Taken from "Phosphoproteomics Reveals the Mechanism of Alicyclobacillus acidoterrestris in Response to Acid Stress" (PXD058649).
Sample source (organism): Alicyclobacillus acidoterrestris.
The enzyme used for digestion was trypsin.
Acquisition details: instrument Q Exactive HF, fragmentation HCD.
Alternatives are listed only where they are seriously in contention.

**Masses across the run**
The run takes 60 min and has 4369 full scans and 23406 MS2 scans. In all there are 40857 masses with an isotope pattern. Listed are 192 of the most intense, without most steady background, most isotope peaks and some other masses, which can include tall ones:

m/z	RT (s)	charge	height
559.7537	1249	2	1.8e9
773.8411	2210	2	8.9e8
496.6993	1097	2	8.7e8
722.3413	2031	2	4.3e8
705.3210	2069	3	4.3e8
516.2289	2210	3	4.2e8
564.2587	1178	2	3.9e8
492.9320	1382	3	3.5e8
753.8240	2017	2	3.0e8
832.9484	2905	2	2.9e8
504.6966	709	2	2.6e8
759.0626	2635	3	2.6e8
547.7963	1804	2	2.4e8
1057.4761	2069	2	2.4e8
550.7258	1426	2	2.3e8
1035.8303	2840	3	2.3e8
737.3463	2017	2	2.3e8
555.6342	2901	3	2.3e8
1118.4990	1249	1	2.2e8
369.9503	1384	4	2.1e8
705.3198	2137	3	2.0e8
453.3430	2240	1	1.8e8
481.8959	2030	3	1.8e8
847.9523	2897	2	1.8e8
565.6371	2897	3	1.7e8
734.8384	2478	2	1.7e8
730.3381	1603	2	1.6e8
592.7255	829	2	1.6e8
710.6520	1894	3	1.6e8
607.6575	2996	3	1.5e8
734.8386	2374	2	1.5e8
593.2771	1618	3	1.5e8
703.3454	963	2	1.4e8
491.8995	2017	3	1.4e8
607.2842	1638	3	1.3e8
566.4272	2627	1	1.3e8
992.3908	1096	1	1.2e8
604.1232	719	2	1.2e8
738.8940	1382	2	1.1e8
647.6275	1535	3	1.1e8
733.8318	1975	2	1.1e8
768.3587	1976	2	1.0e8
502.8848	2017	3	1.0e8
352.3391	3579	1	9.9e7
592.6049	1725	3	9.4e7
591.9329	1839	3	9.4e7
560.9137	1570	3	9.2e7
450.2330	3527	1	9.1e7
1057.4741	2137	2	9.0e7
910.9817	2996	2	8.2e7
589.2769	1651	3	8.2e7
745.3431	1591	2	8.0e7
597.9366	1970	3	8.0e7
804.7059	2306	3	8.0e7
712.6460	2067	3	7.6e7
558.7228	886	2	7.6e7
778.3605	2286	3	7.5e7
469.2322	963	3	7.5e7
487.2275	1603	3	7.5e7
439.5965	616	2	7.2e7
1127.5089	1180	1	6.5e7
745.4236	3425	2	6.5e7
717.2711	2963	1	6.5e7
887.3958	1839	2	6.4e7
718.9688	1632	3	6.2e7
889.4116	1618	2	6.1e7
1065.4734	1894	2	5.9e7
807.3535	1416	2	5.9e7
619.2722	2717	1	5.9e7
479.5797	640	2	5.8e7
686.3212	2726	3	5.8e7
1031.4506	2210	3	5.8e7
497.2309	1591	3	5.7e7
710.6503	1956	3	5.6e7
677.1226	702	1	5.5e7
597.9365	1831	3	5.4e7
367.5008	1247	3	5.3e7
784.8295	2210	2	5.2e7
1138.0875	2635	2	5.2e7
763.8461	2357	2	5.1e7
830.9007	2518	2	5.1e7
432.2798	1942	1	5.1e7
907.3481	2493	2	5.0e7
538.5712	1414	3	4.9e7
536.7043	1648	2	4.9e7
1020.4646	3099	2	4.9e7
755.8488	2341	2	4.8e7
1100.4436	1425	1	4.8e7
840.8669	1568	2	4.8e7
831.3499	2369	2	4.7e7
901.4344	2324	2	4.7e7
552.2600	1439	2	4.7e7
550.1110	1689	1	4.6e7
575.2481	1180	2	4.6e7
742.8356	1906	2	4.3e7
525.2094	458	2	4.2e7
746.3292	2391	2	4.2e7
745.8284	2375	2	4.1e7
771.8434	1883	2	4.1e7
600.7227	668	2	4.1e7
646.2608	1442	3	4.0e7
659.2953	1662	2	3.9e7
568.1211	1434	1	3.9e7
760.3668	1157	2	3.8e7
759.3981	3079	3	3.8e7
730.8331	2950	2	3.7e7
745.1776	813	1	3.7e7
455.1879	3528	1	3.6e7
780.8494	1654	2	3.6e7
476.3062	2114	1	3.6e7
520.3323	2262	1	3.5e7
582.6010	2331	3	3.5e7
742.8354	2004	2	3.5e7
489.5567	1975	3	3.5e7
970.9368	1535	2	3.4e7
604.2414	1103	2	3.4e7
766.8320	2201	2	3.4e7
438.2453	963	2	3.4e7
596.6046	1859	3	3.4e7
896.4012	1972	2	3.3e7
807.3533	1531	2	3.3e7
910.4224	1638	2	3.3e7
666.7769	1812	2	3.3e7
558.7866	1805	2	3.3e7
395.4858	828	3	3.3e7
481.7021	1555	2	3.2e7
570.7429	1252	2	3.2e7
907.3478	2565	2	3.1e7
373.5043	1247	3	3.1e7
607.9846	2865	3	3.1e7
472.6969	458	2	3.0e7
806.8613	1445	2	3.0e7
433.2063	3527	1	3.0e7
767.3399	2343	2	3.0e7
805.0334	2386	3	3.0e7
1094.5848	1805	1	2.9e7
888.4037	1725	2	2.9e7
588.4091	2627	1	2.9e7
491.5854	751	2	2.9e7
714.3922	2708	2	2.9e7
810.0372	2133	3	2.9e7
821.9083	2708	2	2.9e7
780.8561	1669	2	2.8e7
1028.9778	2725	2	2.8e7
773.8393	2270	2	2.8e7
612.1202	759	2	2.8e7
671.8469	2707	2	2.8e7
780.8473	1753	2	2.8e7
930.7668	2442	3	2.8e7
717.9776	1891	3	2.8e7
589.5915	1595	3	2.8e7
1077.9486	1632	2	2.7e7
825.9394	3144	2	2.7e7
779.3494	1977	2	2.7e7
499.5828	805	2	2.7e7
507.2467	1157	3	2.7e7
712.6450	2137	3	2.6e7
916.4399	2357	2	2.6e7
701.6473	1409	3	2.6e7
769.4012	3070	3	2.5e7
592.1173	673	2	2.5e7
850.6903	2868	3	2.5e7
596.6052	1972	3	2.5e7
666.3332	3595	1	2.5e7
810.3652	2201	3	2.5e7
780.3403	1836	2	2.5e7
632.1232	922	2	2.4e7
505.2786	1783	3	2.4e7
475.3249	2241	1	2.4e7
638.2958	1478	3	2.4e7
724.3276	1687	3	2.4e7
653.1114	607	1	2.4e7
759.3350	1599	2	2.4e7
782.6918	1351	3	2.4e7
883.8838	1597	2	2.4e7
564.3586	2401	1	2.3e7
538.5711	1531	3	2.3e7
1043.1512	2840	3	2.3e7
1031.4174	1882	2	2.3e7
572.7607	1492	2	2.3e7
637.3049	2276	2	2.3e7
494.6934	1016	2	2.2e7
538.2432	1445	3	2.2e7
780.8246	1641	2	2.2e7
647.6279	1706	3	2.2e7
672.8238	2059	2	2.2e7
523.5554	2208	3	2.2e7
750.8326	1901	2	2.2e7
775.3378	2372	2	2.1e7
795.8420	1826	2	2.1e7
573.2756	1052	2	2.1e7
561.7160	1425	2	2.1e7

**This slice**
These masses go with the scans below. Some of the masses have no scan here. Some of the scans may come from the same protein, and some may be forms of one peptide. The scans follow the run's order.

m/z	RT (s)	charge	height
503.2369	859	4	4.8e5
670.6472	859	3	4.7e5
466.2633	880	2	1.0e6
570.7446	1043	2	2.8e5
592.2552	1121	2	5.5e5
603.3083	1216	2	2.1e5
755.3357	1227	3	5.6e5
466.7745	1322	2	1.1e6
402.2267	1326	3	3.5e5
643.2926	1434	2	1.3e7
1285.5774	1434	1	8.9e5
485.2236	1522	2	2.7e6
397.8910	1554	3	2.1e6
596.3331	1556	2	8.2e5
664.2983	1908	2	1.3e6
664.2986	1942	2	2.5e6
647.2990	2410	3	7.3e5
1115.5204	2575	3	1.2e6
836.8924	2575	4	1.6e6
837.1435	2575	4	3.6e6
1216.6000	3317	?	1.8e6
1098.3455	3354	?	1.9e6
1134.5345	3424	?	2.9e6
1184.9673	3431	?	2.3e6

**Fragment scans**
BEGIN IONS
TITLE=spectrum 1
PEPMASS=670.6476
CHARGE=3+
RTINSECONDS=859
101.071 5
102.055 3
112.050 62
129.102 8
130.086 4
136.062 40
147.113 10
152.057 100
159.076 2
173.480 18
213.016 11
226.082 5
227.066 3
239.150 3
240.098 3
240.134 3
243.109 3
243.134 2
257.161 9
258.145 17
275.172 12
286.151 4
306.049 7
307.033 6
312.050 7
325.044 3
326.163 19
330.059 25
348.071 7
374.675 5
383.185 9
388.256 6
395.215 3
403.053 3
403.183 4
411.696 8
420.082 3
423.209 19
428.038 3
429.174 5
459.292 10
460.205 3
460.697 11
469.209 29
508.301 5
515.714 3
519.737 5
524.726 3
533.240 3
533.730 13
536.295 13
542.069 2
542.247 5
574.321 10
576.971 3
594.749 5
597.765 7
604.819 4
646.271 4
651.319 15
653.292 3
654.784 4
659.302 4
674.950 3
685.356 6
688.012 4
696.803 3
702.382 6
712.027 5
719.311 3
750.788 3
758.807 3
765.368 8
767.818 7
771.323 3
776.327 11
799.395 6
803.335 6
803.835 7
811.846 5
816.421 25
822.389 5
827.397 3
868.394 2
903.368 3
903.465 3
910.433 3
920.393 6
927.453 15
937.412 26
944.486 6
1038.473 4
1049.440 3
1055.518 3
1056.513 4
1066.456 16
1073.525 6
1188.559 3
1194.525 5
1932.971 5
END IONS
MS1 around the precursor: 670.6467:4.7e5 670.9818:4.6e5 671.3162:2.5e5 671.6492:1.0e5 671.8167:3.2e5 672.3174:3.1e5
Peptide matches:
1. REHLDNGDEQNQDAIQK (99%)
Protein: Large ribosomal subunit protein bL17 (rplQ, T0D2X8)
Ion assignments: 101.071 -> Imm-Q, 102.055 -> Imm-E, 129.102 -> y1-H2O, 130.086 -> y1-NH3, 147.113 -> y1, 243.109 -> internal QN, 257.161 -> y2-H2O, 258.145 -> y2-NH3, 275.172 -> y2, 286.151 -> b2, 326.163 -> b5^2, 374.675 -> b6-NH3^2, 383.185 -> b6^2, 388.256 -> y3, 395.215 -> a3, 403.183 -> b7-NH3^2, 411.696 -> b7^2, 423.209 -> b3, 429.174 -> internal NQDA, 459.292 -> y4, 460.205 -> b8-H2O^2, 460.697 -> b8-NH3^2, 469.209 -> b8^2, 508.301 -> a4, 524.726 -> b9-H2O^2, 533.730 -> b9^2, 536.295 -> b4, 574.321 -> y5, 597.765 -> b10^2, 646.271 -> b11-NH3^2, 651.319 -> b5, 654.784 -> b11^2, 685.356 -> y6-NH3, 702.382 -> y6, 765.368 -> b6, 767.818 -> b13-NH3^2, 776.327 -> b13^2, 799.395 -> y7-NH3, 803.335 -> b14-NH3^2, 803.835 -> b14-NH3^2 iso1, 811.846 -> b14^2, 816.421 -> y7, 822.389 -> b7, 868.394 -> b15^2, 920.393 -> b8-NH3, 927.453 -> y8-NH3, 937.412 -> b8, 944.486 -> y8, 1049.440 -> b9-NH3, 1055.518 -> y9-H2O, 1056.513 -> y9-NH3, 1066.456 -> b9, 1073.525 -> y9, 1188.559 -> y10, 1194.525 -> b10

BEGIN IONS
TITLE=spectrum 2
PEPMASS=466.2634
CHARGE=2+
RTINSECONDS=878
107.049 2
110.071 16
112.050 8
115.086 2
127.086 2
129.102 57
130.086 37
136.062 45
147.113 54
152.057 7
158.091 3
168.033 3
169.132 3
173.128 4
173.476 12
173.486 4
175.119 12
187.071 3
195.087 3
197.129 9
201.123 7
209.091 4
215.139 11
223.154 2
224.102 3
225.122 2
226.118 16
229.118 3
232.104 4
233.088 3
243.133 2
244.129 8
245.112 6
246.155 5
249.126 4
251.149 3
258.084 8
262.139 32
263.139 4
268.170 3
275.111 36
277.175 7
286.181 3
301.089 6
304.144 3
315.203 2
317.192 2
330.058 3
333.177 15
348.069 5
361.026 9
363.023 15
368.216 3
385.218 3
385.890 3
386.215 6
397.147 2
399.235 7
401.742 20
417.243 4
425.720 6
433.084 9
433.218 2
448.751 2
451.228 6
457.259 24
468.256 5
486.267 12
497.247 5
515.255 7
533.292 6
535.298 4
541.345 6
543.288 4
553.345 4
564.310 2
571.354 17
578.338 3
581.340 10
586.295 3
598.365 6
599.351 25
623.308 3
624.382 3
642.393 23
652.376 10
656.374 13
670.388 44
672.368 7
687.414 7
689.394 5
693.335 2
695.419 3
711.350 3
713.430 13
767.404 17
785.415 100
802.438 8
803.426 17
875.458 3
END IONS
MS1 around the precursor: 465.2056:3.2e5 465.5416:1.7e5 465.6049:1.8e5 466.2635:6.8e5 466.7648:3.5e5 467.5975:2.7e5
Peptide matches:
1. ELRSIADK (99%)
Protein: Large ribosomal subunit protein bL17 (rplQ, T0D2X8)
Ion assignments: 129.102 -> y1-H2O, 130.086 -> y1-NH3, 147.113 -> y1, 173.128 -> internal SI-CO, 187.071 -> internal AD, 201.123 -> internal SI, 215.139 -> a2, 225.122 -> b2-H2O, 243.133 -> b2, 244.129 -> y2-H2O, 245.112 -> y2-NH3, 262.139 -> y2, 333.177 -> y3, 399.235 -> b3, 401.742 -> y7^2, 457.259 -> parent-H2O^2, 468.256 -> b4-H2O, 486.267 -> b4, 533.292 -> y5, 571.354 -> a5, 581.340 -> b5-H2O, 599.351 -> b5, 642.393 -> a6, 652.376 -> b6-H2O, 670.388 -> b6, 672.368 -> y6-NH3, 689.394 -> y6, 767.404 -> b7-H2O, 785.415 -> b7

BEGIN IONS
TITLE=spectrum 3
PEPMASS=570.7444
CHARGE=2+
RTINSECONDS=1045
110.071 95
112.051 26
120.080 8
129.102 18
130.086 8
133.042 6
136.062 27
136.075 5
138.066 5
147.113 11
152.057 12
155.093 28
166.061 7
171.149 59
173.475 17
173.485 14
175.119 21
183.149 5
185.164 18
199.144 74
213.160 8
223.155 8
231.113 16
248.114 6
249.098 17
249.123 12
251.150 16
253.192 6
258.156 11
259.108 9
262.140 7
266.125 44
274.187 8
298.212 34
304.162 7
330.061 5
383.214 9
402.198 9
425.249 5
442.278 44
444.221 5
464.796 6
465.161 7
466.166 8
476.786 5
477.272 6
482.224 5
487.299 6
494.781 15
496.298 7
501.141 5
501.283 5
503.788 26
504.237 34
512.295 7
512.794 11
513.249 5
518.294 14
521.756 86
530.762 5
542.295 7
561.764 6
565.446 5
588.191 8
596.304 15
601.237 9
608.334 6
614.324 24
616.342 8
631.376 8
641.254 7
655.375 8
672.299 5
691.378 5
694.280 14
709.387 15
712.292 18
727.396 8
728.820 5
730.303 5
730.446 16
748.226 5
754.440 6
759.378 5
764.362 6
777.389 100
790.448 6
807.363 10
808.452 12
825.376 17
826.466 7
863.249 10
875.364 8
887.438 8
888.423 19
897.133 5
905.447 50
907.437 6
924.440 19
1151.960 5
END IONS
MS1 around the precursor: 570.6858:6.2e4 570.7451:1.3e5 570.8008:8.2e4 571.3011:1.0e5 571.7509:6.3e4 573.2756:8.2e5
Peptide matches:
1. HQYGDAIT(+79.97)R (95%)
Protein: Valine--tRNA ligase (valS, T0DHI9)
Ion assignments: 110.071 -> Imm-H, 136.075 -> Imm-Y, 175.119 -> y1, 248.114 -> b2-H2O, 249.098 -> b2-NH3, 258.156 -> y2-H3PO4, 266.125 -> b2, 442.278 -> y4-H3PO4, 521.756 -> parent-H3PO4^2, 601.237 -> b5, 614.324 -> y6-H3PO4, 777.389 -> y7-H3PO4, 875.364 -> y7, 905.447 -> y8-H3PO4

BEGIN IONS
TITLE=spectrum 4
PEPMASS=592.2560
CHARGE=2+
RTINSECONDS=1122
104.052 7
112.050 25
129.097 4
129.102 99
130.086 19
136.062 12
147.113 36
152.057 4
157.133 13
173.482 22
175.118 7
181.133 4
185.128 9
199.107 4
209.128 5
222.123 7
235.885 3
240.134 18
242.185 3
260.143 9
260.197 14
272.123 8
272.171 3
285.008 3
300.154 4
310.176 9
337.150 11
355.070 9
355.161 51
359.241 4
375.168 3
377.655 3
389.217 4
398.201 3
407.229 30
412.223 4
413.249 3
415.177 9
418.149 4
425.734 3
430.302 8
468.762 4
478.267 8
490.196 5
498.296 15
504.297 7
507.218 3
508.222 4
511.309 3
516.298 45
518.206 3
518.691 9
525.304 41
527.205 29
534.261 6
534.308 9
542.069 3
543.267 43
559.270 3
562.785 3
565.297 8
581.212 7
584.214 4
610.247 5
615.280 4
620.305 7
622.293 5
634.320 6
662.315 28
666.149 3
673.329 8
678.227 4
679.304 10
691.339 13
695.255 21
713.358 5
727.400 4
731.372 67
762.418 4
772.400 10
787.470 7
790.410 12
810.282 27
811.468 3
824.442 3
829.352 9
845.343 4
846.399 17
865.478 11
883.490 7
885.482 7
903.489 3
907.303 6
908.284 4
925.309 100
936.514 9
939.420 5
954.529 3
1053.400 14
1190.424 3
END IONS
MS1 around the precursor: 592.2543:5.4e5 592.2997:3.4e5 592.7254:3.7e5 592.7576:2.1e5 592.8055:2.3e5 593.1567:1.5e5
Peptide matches:
1. (-17.03)-QKDPS(+79.97)SAPYK (90%)
2. (-17.03)-QKDPSS(+79.97)APYK (10%)
Protein: succinate dehydrogenase (sdhB, T0DCH0)
Ion assignments, taking the likeliest candidate: 129.102 -> y1-H2O, 130.086 -> y1-NH3, 147.113 -> y1, 222.123 -> b2-H2O, 240.134 -> b2, 310.176 -> y2, 337.150 -> b3-H2O, 355.161 -> b3, 389.217 -> y3-H2O, 407.229 -> y3, 415.177 -> y7^2, 478.267 -> y4, 543.267 -> parent-H3PO4^2, 565.297 -> y5, 634.320 -> y6-H3PO4, 679.304 -> b7-H3PO4, 731.372 -> y7-H3PO4, 829.352 -> y7, 846.399 -> y8-H3PO4, 939.420 -> b9-H3PO4

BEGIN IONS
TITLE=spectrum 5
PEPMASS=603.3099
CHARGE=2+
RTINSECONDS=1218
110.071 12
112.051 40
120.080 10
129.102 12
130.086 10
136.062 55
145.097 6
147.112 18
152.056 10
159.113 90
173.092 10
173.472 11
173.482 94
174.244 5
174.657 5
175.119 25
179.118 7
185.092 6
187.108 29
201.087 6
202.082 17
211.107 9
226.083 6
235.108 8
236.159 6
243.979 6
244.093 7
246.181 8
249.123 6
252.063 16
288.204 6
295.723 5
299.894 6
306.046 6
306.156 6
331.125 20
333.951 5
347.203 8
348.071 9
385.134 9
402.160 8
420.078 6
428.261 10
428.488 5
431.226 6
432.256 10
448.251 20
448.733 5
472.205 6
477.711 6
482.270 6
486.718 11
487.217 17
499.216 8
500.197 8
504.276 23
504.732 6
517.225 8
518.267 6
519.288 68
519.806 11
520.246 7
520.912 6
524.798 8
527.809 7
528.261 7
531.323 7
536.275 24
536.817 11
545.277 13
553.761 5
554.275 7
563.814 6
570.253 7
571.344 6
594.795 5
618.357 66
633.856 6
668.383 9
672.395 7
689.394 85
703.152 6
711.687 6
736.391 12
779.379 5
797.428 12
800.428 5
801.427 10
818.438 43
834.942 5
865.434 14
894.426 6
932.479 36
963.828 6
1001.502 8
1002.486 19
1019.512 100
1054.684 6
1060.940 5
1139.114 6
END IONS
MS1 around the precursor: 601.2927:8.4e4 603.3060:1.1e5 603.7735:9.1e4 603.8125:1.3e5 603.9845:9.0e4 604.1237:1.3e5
Peptide matches:
1. SVSNEAVATATR (99%)
Protein: succinate dehydrogenase (sdhB, T0DCH0)
Ion assignments: 145.097 -> internal AT-CO, 159.113 -> a2, 173.092 -> internal AT, 175.119 -> y1, 187.108 -> b2, 201.087 -> internal EA, 202.082 -> internal SN, 226.083 -> internal NE-H2O, 244.093 -> internal NE, 331.125 -> internal SNE, 347.203 -> y3, 402.160 -> internal SNEA, 431.226 -> y4-NH3, 448.251 -> y4, 499.216 -> b5-H2O, 500.197 -> b5-NH3, 517.225 -> b5, 519.288 -> y5, 570.253 -> b6-H2O, 594.795 -> parent-NH3^2, 618.357 -> y6, 689.394 -> y7, 800.428 -> y8-H2O, 818.438 -> y8, 932.479 -> y9, 1001.502 -> y10-H2O, 1002.486 -> y10-NH3, 1019.512 -> y10

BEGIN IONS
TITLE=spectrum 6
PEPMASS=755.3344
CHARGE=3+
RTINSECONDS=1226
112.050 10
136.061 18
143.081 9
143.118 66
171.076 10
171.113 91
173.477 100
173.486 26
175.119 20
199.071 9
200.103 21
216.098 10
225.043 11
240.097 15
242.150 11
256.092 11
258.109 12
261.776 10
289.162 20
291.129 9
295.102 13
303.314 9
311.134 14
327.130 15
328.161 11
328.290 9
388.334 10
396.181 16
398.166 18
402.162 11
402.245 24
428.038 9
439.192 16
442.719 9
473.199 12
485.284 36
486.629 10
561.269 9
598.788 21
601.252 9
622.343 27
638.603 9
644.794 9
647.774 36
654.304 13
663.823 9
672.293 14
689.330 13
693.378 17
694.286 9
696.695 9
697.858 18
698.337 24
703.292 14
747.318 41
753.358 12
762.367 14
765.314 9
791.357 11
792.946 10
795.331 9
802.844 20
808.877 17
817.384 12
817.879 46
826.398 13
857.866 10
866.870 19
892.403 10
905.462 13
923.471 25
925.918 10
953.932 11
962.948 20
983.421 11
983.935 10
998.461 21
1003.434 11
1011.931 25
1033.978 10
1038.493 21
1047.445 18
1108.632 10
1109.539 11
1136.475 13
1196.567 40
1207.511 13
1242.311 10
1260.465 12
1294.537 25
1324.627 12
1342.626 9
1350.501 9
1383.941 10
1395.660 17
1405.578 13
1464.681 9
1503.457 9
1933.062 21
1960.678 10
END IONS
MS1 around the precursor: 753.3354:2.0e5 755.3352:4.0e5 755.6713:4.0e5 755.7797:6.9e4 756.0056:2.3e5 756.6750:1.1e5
Peptide matches:
1. VAAGSEQQAQSADETAHT(+79.97)LNR (99%)
Protein: Methyl-accepting chemotaxis protein (K1I37_00615, A0A9E7CR34)
Ion assignments: 143.081 -> internal AA, 143.118 -> a2, 171.113 -> b2, 175.119 -> y1, 200.103 -> internal QA, 216.098 -> internal QS, 240.097 -> internal EQ-H2O, 242.150 -> b3, 258.109 -> internal EQ, 289.162 -> y2, 328.161 -> internal QQA, 396.181 -> y6^2, 402.162 -> internal GSEQ, 402.245 -> y3, 439.192 -> internal ETAH, 473.199 -> internal SEQQ, 485.284 -> y4-H3PO4, 598.788 -> y11-H3PO4^2, 622.343 -> y5-H3PO4, 647.774 -> y11^2, 693.378 -> y6-H3PO4, 698.337 -> y13-H3PO4^2, 703.292 -> y5-NH3, 747.318 -> y13^2, 753.358 -> b8-H2O, 762.367 -> y14-H3PO4^2, 791.357 -> y6, 802.844 -> y14-NH3^2, 826.398 -> y15-H3PO4^2, 866.870 -> y15-NH3^2, 892.403 -> y7, 923.471 -> y8-H3PO4, 962.948 -> y18-H3PO4^2, 983.421 -> y17^2, 998.461 -> y19-H3PO4^2, 1003.434 -> y8-H2O, 1011.931 -> y18^2, 1033.978 -> y20-H3PO4^2, 1038.493 -> y9-H3PO4, 1047.445 -> y19^2, 1109.539 -> y10-H3PO4, 1136.475 -> y9, 1196.567 -> y11-H3PO4, 1207.511 -> y10, 1294.537 -> y11, 1324.627 -> y12-H3PO4, 1395.660 -> y13-H3PO4, 1405.578 -> y12-NH3

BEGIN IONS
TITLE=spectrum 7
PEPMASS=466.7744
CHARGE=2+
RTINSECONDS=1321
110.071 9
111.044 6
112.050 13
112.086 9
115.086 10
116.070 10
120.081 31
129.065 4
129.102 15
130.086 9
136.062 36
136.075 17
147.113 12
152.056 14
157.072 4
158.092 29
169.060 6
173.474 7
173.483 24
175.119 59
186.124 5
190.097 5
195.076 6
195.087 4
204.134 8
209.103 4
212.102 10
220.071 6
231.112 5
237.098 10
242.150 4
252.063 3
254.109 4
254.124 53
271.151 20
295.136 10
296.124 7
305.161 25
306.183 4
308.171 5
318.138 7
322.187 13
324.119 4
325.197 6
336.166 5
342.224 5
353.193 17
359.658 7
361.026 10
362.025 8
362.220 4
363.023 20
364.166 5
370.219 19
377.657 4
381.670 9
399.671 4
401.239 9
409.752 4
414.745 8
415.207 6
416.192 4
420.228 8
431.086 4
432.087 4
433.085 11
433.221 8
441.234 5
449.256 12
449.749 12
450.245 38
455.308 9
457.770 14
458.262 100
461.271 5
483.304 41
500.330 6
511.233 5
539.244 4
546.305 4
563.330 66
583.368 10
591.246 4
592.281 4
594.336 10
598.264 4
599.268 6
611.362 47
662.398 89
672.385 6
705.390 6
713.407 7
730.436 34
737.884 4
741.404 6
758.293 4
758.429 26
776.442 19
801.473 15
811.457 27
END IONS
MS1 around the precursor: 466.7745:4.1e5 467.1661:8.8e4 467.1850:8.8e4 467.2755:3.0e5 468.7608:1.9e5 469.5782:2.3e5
Peptide matches:
1. NRVIQFR (99%)
Protein: Acyl-CoA dehydrogenase family protein (K1I37_18430, T0CJG8)
Ion assignments: 112.086 -> Imm-R-NH3, 120.081 -> Imm-F, 158.092 -> y1-NH3, 175.119 -> y1, 242.150 -> internal IQ, 254.124 -> b2-NH3, 271.151 -> b2, 305.161 -> y2-NH3, 306.183 -> b5^2, 322.187 -> y2, 342.224 -> a3, 353.193 -> b3-NH3, 370.219 -> b3, 401.239 -> y6-NH3^2, 409.752 -> y6^2, 433.221 -> y3-NH3, 450.245 -> y3, 455.308 -> a4, 457.770 -> parent-H2O^2, 458.262 -> parent-NH3^2, 483.304 -> b4, 546.305 -> y4-NH3, 563.330 -> y4, 583.368 -> a5, 594.336 -> b5-NH3, 611.362 -> b5, 662.398 -> y5, 730.436 -> a6, 741.404 -> b6-NH3, 758.429 -> b6, 801.473 -> y6-NH3

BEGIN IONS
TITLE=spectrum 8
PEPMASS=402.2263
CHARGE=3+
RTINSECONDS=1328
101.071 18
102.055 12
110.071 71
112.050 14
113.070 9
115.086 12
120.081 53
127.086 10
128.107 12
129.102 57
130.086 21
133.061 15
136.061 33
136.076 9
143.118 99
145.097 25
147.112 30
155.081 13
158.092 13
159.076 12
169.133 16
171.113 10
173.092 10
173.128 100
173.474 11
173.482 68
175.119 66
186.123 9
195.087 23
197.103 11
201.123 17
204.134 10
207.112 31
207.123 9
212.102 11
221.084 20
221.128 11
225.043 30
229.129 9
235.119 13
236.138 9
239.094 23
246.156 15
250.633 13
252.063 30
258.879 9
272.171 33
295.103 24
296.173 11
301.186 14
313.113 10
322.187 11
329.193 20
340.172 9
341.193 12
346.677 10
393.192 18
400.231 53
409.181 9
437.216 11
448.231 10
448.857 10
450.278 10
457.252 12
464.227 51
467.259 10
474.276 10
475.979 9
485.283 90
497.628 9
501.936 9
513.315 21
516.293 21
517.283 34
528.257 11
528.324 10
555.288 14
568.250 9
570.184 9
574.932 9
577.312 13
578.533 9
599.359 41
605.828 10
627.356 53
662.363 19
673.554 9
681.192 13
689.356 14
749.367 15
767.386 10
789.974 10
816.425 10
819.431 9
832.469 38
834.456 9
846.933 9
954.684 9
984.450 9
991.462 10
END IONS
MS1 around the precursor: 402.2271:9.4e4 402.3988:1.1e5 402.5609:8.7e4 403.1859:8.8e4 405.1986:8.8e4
Peptide matches:
1. GIGRATALAM(+15.99)AR as its M+1 isotope (99%)
Protein: Enoyl-[acyl-carrier-protein] reductase [NADH] (K1I37_18445, T0C906)
Ion assignments: 143.118 -> a2, 158.092 -> y1-NH3, 171.113 -> b2, 175.119 -> y1, 229.129 -> y2-NH3, 246.156 -> y2, 329.193 -> y3-CH4SO, 393.192 -> y3, 400.231 -> y4-CH4SO, 464.227 -> y4, 485.283 -> y10-CH4SO^2, 513.315 -> y5-CH4SO, 517.283 -> y10^2, 577.312 -> y5, 599.359 -> a7, 627.356 -> b7

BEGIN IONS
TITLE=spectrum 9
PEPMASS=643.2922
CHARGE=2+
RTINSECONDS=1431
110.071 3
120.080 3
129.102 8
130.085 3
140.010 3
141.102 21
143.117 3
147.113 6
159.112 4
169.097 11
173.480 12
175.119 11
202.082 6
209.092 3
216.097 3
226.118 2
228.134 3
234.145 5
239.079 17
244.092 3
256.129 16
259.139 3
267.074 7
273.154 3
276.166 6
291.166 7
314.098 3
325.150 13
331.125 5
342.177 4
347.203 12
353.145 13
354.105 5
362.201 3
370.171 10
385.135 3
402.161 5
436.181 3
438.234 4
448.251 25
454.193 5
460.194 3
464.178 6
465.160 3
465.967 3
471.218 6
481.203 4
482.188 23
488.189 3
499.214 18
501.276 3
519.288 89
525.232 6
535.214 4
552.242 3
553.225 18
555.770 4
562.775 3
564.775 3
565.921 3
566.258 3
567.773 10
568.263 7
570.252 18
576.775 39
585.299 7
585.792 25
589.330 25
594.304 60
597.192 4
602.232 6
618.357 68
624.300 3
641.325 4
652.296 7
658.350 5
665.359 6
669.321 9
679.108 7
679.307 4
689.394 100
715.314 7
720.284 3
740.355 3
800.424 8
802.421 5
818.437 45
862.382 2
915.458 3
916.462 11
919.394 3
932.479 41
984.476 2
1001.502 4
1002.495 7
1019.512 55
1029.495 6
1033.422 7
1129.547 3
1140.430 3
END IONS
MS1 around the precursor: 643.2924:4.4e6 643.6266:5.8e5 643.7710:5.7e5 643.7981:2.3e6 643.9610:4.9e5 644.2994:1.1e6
Relative to scan 5, this peptide measures about 79.96 Da heavier. The peaks in common include scan 5's y3, y4, y5, y6, y7, y8, y9 and y10. Moved by the same mass: that scan's b2 to 267.074, b5 to 597.192.
Peptide matches:
1. S(+79.97)VSNEAVATATR (99%)
Protein: succinate dehydrogenase (sdhB, T0DCH0)
Ion assignments: 140.010 -> a1, 169.097 -> b2-H3PO4, 175.119 -> y1, 202.082 -> internal SN, 216.097 -> internal NE-CO, 239.079 -> a2, 244.092 -> internal NE, 256.129 -> b3-H3PO4, 259.139 -> y2-NH3, 267.074 -> b2, 276.166 -> y2, 331.125 -> internal SNE, 347.203 -> y3, 354.105 -> b3, 370.171 -> b4-H3PO4, 402.161 -> internal SNEA, 448.251 -> y4, 499.214 -> b5-H3PO4, 501.276 -> y5-H2O, 519.288 -> y5, 570.252 -> b6-H3PO4, 594.304 -> parent-H3PO4^2, 597.192 -> b5, 618.357 -> y6, 669.321 -> b7-H3PO4, 689.394 -> y7, 740.355 -> b8-H3PO4, 800.424 -> y8-H2O, 818.437 -> y8, 915.458 -> y9-NH3, 932.479 -> y9, 1001.502 -> y10-H2O, 1019.512 -> y10

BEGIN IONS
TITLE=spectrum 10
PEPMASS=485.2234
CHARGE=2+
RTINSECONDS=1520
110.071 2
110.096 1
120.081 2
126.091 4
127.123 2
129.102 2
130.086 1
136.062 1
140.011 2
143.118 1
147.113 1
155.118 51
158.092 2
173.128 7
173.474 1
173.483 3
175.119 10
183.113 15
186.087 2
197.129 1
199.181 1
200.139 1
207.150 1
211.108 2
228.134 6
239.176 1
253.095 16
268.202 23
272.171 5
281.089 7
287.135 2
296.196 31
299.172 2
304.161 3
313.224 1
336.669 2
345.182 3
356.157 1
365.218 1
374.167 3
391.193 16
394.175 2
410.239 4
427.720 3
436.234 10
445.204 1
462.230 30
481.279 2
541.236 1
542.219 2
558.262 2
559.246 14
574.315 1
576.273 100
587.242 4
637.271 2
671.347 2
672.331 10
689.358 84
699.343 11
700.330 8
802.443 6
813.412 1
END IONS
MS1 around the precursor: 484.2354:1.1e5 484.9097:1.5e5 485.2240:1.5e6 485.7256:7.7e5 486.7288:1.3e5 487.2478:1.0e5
Peptide matches:
1. S(+79.97)ILNASER (99%)
Protein: Acyl-CoA dehydrogenase family protein (K1I37_18430, T0CJG8)
Ion assignments: 140.011 -> a1, 158.092 -> y1-NH3, 175.119 -> y1, 183.113 -> b2-H3PO4, 186.087 -> internal NA, 200.139 -> internal LN-CO, 228.134 -> internal LN, 253.095 -> a2, 281.089 -> b2, 287.135 -> y2-NH3, 296.196 -> b3-H3PO4, 299.172 -> internal LNA, 304.161 -> y2, 336.669 -> y6-NH3^2, 345.182 -> y6^2, 374.167 -> y3-NH3, 391.193 -> y3, 394.175 -> b3, 410.239 -> b4-H3PO4, 436.234 -> parent-H3PO4^2, 445.204 -> y4-NH3, 462.230 -> y4, 481.279 -> b5-H3PO4, 558.262 -> y5-H2O, 559.246 -> y5-NH3, 576.273 -> y5, 671.347 -> y6-H2O, 672.331 -> y6-NH3, 689.358 -> y6, 802.443 -> y7

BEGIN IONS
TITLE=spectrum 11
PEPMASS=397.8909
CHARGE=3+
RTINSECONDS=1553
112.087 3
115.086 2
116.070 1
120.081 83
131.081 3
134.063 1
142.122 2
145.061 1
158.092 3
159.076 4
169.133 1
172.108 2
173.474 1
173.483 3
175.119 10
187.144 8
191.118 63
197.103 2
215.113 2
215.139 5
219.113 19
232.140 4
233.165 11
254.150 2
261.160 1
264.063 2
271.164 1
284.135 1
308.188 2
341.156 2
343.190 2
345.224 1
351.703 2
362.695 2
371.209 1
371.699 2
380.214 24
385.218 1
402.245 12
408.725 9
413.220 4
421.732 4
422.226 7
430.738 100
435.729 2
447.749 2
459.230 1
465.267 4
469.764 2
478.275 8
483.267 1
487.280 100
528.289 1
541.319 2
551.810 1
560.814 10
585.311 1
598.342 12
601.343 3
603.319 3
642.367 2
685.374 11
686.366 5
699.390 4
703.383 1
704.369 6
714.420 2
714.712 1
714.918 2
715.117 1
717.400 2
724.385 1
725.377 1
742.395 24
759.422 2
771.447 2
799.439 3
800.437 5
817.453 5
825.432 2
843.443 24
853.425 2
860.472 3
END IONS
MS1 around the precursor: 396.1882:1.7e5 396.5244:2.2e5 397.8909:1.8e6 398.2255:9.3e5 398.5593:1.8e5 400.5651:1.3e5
Peptide matches:
1. AFITGSGRGIGR (99%)
Protein: Enoyl-[acyl-carrier-protein] reductase [NADH] (K1I37_18445, T0C906)
Ion assignments: 112.087 -> Imm-R-NH3, 120.081 -> Imm-F, 131.081 -> internal TG-CO, 145.061 -> internal GS, 158.092 -> y1-NH3, 159.076 -> internal TG, 175.119 -> y1, 187.144 -> internal IT-CO, 191.118 -> a2, 215.113 -> y2-NH3, 215.139 -> internal IT, 219.113 -> b2, 232.140 -> y2, 233.165 -> internal FI-CO, 261.160 -> internal FI, 271.164 -> y5-NH3^2, 308.188 -> y6^2, 343.190 -> y7-NH3^2, 345.224 -> y3, 351.703 -> y7^2, 371.209 -> y8-H2O^2, 371.699 -> y8-NH3^2, 380.214 -> y8^2, 385.218 -> y4-NH3, 402.245 -> y4, 421.732 -> y9-H2O^2, 422.226 -> y9-NH3^2, 430.738 -> y9^2, 478.275 -> y10-H2O^2, 487.280 -> y10^2, 541.319 -> y5-NH3, 551.810 -> y11-H2O^2, 560.814 -> y11^2, 598.342 -> y6-NH3, 685.374 -> y7-NH3, 742.395 -> y8-NH3, 759.422 -> y8, 843.443 -> y9-NH3, 860.472 -> y9

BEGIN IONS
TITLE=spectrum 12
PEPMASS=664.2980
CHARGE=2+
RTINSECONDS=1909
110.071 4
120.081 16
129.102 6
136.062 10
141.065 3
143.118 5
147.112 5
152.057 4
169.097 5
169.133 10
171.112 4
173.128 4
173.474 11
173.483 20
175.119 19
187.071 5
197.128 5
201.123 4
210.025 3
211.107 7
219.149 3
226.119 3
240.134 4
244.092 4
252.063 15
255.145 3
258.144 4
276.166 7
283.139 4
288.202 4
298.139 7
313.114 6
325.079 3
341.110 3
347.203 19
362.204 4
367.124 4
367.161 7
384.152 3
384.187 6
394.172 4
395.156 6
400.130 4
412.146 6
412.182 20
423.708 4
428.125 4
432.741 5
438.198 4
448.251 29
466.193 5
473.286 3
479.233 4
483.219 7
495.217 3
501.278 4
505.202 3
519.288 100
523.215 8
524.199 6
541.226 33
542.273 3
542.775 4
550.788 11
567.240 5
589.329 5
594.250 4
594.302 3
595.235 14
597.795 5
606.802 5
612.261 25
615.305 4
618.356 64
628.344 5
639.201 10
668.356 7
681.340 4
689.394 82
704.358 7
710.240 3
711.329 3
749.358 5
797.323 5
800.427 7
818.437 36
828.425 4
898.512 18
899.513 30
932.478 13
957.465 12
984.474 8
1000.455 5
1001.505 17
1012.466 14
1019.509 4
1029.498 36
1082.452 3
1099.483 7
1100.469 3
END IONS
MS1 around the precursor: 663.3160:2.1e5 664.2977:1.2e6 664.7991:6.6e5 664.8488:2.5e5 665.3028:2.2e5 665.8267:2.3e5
Compared with scan 9, this peptide measures about 42.01 Da heavier. The peaks in common include scan 9's y2, y3, y4, y5, y6, y7, y8 and y9. Shifted by that mass: that scan's b5 to 639.201.
Peptide matches:
1. (+42.01)-SVS(+79.97)NEAVATATR (98%)
Protein: succinate dehydrogenase (sdhB, T0DCH0)
Ion assignments: 143.118 -> internal AV-CO, 171.112 -> internal AV, 175.119 -> y1, 201.123 -> a2, 211.107 -> b2-H2O, 244.092 -> internal NE, 276.166 -> y2, 298.139 -> b3-H3PO4, 347.203 -> y3, 412.182 -> b4-H3PO4, 448.251 -> y4, 501.278 -> y5-H2O, 519.288 -> y5, 541.226 -> b5-H3PO4, 550.788 -> y11-H3PO4^2, 612.261 -> b6-H3PO4, 615.305 -> parent-H3PO4^2, 618.356 -> y6, 639.201 -> b5, 689.394 -> y7, 710.240 -> b6, 711.329 -> b7-H3PO4, 800.427 -> y8-H2O, 818.437 -> y8, 932.478 -> y9, 1001.505 -> y10-H3PO4, 1082.452 -> y10-NH3, 1099.483 -> y10

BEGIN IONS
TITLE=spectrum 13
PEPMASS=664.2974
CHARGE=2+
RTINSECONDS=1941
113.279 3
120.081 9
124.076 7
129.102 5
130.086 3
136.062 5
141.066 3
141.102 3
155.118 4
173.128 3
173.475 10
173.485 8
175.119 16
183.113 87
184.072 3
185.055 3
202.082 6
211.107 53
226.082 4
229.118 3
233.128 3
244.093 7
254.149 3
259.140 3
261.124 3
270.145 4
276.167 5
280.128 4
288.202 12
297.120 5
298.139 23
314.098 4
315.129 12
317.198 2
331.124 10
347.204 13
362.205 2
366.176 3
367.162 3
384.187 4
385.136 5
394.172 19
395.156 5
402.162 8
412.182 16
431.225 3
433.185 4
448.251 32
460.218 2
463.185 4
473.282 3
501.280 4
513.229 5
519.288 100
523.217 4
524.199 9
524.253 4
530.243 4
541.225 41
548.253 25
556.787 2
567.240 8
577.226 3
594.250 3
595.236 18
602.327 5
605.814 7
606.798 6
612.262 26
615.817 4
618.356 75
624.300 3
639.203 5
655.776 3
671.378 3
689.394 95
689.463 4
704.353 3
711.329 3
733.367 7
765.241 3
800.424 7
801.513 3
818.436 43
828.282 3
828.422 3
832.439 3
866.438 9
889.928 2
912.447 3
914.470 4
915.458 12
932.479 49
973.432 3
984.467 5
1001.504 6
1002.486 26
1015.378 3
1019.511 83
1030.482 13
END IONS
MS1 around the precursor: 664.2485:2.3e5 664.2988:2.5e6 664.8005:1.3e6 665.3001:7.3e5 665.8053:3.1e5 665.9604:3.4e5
The same precursor as scan 12. A modification may sit on another residue here, which would move the fragments between the two sites. Recurring here: that scan's y2, y3, y4, y5, y6, y7, y8 and y9.
Peptide matches:
1. (+42.01)-S(+79.97)VSNEAVATATR (98%)
Protein: succinate dehydrogenase (sdhB, T0DCH0)
Ion assignments: 175.119 -> y1, 184.072 -> internal SN-H2O, 202.082 -> internal SN, 211.107 -> b2-H3PO4, 226.082 -> internal NE-H2O, 244.093 -> internal NE, 259.140 -> y2-NH3, 276.167 -> y2, 297.120 -> internal NEA-H2O, 298.139 -> b3-H3PO4, 315.129 -> internal NEA, 331.124 -> internal SNE, 347.204 -> y3, 402.162 -> internal SNEA, 412.182 -> b4-H3PO4, 431.225 -> y4-NH3, 448.251 -> y4, 501.280 -> y5-H2O, 519.288 -> y5, 541.225 -> b5-H3PO4, 612.262 -> b6-H3PO4, 618.356 -> y6, 639.203 -> b5, 671.378 -> y7-H2O, 689.394 -> y7, 711.329 -> b7-H3PO4, 800.424 -> y8-H2O, 818.436 -> y8, 914.470 -> y9-H2O, 915.458 -> y9-NH3, 932.479 -> y9, 1001.504 -> y10-H2O, 1002.486 -> y10-NH3, 1019.511 -> y10

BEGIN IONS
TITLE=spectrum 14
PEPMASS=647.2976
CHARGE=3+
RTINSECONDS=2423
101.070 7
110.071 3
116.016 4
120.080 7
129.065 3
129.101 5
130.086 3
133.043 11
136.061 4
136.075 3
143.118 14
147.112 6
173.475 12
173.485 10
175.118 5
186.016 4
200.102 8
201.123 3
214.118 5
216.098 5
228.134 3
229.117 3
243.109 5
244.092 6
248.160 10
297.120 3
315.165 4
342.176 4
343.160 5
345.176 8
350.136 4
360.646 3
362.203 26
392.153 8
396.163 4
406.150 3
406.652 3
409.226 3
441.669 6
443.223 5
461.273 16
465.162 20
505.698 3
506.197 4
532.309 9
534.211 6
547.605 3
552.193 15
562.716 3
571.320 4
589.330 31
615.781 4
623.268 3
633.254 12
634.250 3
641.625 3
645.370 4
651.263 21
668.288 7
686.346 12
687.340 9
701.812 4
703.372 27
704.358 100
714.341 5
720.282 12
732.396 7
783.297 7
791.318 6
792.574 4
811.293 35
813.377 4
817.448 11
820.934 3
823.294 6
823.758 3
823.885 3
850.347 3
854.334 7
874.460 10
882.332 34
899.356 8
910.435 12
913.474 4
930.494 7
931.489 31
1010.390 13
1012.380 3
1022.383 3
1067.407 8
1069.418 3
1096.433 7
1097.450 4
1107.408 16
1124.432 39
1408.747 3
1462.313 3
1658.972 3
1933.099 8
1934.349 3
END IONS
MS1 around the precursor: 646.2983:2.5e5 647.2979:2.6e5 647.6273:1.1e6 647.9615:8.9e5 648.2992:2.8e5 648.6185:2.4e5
Peptide matches: unknown

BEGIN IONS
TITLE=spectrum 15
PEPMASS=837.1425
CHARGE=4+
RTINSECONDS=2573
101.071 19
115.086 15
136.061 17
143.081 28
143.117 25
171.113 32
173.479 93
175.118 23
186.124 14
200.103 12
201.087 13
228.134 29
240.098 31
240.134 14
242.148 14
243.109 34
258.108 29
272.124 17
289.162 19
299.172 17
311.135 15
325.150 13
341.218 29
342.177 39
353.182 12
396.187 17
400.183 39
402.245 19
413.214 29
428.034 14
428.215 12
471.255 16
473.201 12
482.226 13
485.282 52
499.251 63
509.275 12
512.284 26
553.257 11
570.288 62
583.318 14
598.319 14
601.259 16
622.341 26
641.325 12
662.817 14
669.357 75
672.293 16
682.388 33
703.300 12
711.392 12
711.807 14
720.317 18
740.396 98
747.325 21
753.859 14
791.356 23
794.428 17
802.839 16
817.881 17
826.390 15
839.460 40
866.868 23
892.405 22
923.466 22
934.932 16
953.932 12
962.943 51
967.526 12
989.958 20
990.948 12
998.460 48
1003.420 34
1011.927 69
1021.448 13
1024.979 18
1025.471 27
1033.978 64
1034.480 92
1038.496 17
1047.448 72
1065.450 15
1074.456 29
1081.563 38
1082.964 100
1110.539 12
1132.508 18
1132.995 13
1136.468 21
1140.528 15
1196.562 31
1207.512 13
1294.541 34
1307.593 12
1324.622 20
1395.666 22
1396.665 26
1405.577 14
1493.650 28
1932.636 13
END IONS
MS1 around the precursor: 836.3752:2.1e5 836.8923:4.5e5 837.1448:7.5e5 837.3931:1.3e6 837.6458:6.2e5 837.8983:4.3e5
Peptide matches:
1. AAEQVAVAVQNVAAGSEQQAQSADETAHT(+79.97)LNR as its M+1 isotope (99%)
Protein: Methyl-accepting chemotaxis protein (K1I37_00615, A0A9E7CR34)
Ion assignments: 101.071 -> Imm-Q, 115.086 -> a2, 143.081 -> b2, 143.117 -> internal VA-CO, 171.113 -> internal VA, 175.118 -> y1, 200.103 -> internal QA, 201.087 -> internal AE, 228.134 -> internal QV, 240.098 -> internal EQ-H2O, 242.148 -> internal AVA, 243.109 -> internal QN, 258.108 -> internal EQ, 272.124 -> b3, 289.162 -> y2, 299.172 -> internal QVA, 341.218 -> internal VAVA, 342.177 -> internal VQN, 396.187 -> y6^2, 400.183 -> b4, 402.245 -> y3, 413.214 -> internal AVQN, 428.215 -> internal AEQV, 471.255 -> a5, 473.201 -> internal SEQQ, 482.226 -> b5-NH3, 485.282 -> y4-H3PO4, 499.251 -> b5, 553.257 -> b6-NH3, 570.288 -> b6, 622.341 -> y5-H3PO4, 662.817 -> y12-H3PO4^2, 669.357 -> b7, 703.300 -> y5-NH3, 711.807 -> y12^2, 720.317 -> y5, 740.396 -> b8, 747.325 -> y13^2, 791.356 -> y6, 794.428 -> y7-H3PO4, 802.839 -> y14-NH3^2, 826.390 -> y15-H3PO4^2, 839.460 -> b9, 866.868 -> y15-NH3^2, 892.405 -> y7, 923.466 -> y8-H3PO4, 962.943 -> y18-H3PO4^2, 967.526 -> b10, 998.460 -> y19-H3PO4^2, 1011.927 -> y18^2, 1021.448 -> y8, 1033.978 -> y20-H3PO4^2, 1034.480 -> y20-H3PO4^2 iso1, 1038.496 -> y9-H3PO4, 1047.448 -> y19^2, 1074.456 -> y20-NH3^2, 1081.563 -> b11, 1082.964 -> y20^2, 1132.508 -> y21^2, 1136.468 -> y9, 1140.528 -> y22-H3PO4^2, 1196.562 -> y11-H3PO4, 1207.512 -> y10, 1294.541 -> y11, 1324.622 -> y12-H3PO4, 1395.666 -> y13-H3PO4, 1396.665 -> y13-H3PO4 iso1, 1405.577 -> y12-NH3, 1493.650 -> y13

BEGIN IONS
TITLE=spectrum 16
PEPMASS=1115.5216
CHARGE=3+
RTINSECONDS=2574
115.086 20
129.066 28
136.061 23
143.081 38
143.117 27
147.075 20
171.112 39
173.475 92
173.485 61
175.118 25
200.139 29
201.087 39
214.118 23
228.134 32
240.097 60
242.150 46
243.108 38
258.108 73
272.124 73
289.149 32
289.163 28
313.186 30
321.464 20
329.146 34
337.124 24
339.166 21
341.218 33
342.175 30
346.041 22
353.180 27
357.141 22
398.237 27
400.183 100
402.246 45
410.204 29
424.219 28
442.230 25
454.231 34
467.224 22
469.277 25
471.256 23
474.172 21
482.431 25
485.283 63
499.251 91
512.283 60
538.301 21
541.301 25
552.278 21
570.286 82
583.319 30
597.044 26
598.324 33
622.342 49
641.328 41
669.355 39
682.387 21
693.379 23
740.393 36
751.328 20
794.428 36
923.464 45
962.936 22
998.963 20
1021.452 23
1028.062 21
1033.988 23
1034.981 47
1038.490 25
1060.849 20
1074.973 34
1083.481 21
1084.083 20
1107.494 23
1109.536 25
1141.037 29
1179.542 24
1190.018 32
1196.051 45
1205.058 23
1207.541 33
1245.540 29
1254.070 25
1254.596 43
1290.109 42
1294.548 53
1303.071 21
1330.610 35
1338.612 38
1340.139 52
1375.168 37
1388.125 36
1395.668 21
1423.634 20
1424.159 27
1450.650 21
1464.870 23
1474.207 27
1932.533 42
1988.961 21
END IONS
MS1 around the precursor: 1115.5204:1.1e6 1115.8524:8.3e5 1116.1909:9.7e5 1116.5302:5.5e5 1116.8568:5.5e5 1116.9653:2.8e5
Compared with scan 6, this peptide measures about 1080.56 Da heavier. The peaks in common include that scan's y1, y2, y3 and y11.
Peptide matches:
1. AAEQVAVAVQNVAAGSEQQAQSADETAHT(+79.97)LNR (99%)
Protein: Methyl-accepting chemotaxis protein (K1I37_00615, A0A9E7CR34)
Ion assignments: 115.086 -> a2, 143.081 -> b2, 175.118 -> y1, 242.150 -> internal AVA, 272.124 -> b3, 289.163 -> y2, 329.146 -> internal AEQ, 341.218 -> internal VAVA, 342.175 -> internal VQN, 398.237 -> internal QVAV, 400.183 -> b4, 402.246 -> y3, 471.256 -> a5, 485.283 -> y4-H3PO4, 499.251 -> b5, 552.278 -> b6-H2O, 570.286 -> b6, 622.342 -> y5-H3PO4, 669.355 -> b7, 693.379 -> y6-H3PO4, 740.393 -> b8, 794.428 -> y7-H3PO4, 923.464 -> y8-H3PO4, 962.936 -> y18-H3PO4^2, 1021.452 -> y8, 1033.988 -> y20-H3PO4^2, 1038.490 -> y9-H3PO4, 1109.536 -> parent-H2O^3, 1294.548 -> y11, 1303.071 -> y24^2, 1338.612 -> y25^2, 1388.125 -> y26^2, 1395.668 -> y13-H3PO4, 1423.634 -> y27^2

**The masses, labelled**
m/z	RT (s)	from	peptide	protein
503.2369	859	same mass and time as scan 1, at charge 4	REHLDNGDEQNQDAIQK	rplQ
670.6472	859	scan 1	REHLDNGDEQNQDAIQK	rplQ
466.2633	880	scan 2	ELRSIADK	rplQ
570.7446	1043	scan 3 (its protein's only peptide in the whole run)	HQYGDAIT(+79.97)R	valS (rests on one peptide)
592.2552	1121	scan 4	(-17.03)-QKDPS(+79.97)SAPYK (site uncertain)	sdhB
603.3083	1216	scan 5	SVSNEAVATATR	sdhB
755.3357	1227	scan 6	VAAGSEQQAQSADETAHT(+79.97)LNR	Methyl-accepting chemotaxis protein (A0A9E7CR34)
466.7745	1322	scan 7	NRVIQFR	Acyl-CoA dehydrogenase family protein (T0CJG8)
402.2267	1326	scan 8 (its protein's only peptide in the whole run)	GIGRATALAM(+15.99)AR as its M+1 isotope	Enoyl-[acyl-carrier-protein] reductase [NADH] (T0C906) (rests on one peptide)
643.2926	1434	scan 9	S(+79.97)VSNEAVATATR	sdhB
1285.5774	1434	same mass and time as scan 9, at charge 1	S(+79.97)VSNEAVATATR	sdhB
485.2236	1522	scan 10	S(+79.97)ILNASER	Acyl-CoA dehydrogenase family protein (T0CJG8)
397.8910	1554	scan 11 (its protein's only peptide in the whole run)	AFITGSGRGIGR	Enoyl-[acyl-carrier-protein] reductase [NADH] (T0C906) (rests on one peptide)
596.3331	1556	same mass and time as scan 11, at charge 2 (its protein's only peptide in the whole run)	AFITGSGRGIGR	Enoyl-[acyl-carrier-protein] reductase [NADH] (T0C906) (rests on one peptide)
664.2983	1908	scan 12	(+42.01)-SVS(+79.97)NEAVATATR	sdhB
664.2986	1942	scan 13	(+42.01)-S(+79.97)VSNEAVATATR	sdhB
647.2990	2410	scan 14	unknown	-
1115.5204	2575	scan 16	AAEQVAVAVQNVAAGSEQQAQSADETAHT(+79.97)LNR	Methyl-accepting chemotaxis protein (A0A9E7CR34)
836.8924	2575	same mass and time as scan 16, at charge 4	AAEQVAVAVQNVAAGSEQQAQSADETAHT(+79.97)LNR	Methyl-accepting chemotaxis protein (A0A9E7CR34)
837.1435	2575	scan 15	AAEQVAVAVQNVAAGSEQQAQSADETAHT(+79.97)LNR as its M+1 isotope	Methyl-accepting chemotaxis protein (A0A9E7CR34)
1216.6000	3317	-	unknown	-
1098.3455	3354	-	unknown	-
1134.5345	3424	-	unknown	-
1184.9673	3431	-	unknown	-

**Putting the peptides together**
- Scans 1 and 2: 2 peptides of Large ribosomal subunit protein bL17 (rplQ, T0D2X8). These scans cover residues 39-46 and 68-84 of its 123 residues.
- Scans 4, 5, 9, 12 and 13: 2 peptides of succinate dehydrogenase (sdhB, T0DCH0). These scans cover residues 2-13 and 22-31 of its 258 residues.
- Scans 6, 15 and 16: 2 peptides of Methyl-accepting chemotaxis protein (K1I37_00615, A0A9E7CR34). These scans cover residues 287-318 of its 566 residues.
- Scans 7 and 10: 2 peptides of Acyl-CoA dehydrogenase family protein (K1I37_18430, T0CJG8). These scans cover residues 2-9 and 32-38 of its 408 residues.
- Scans 8 and 11: 2 peptides of Enoyl-[acyl-carrier-protein] reductase [NADH] (K1I37_18445, T0C906). These scans cover residues 10-29 of its 260 residues.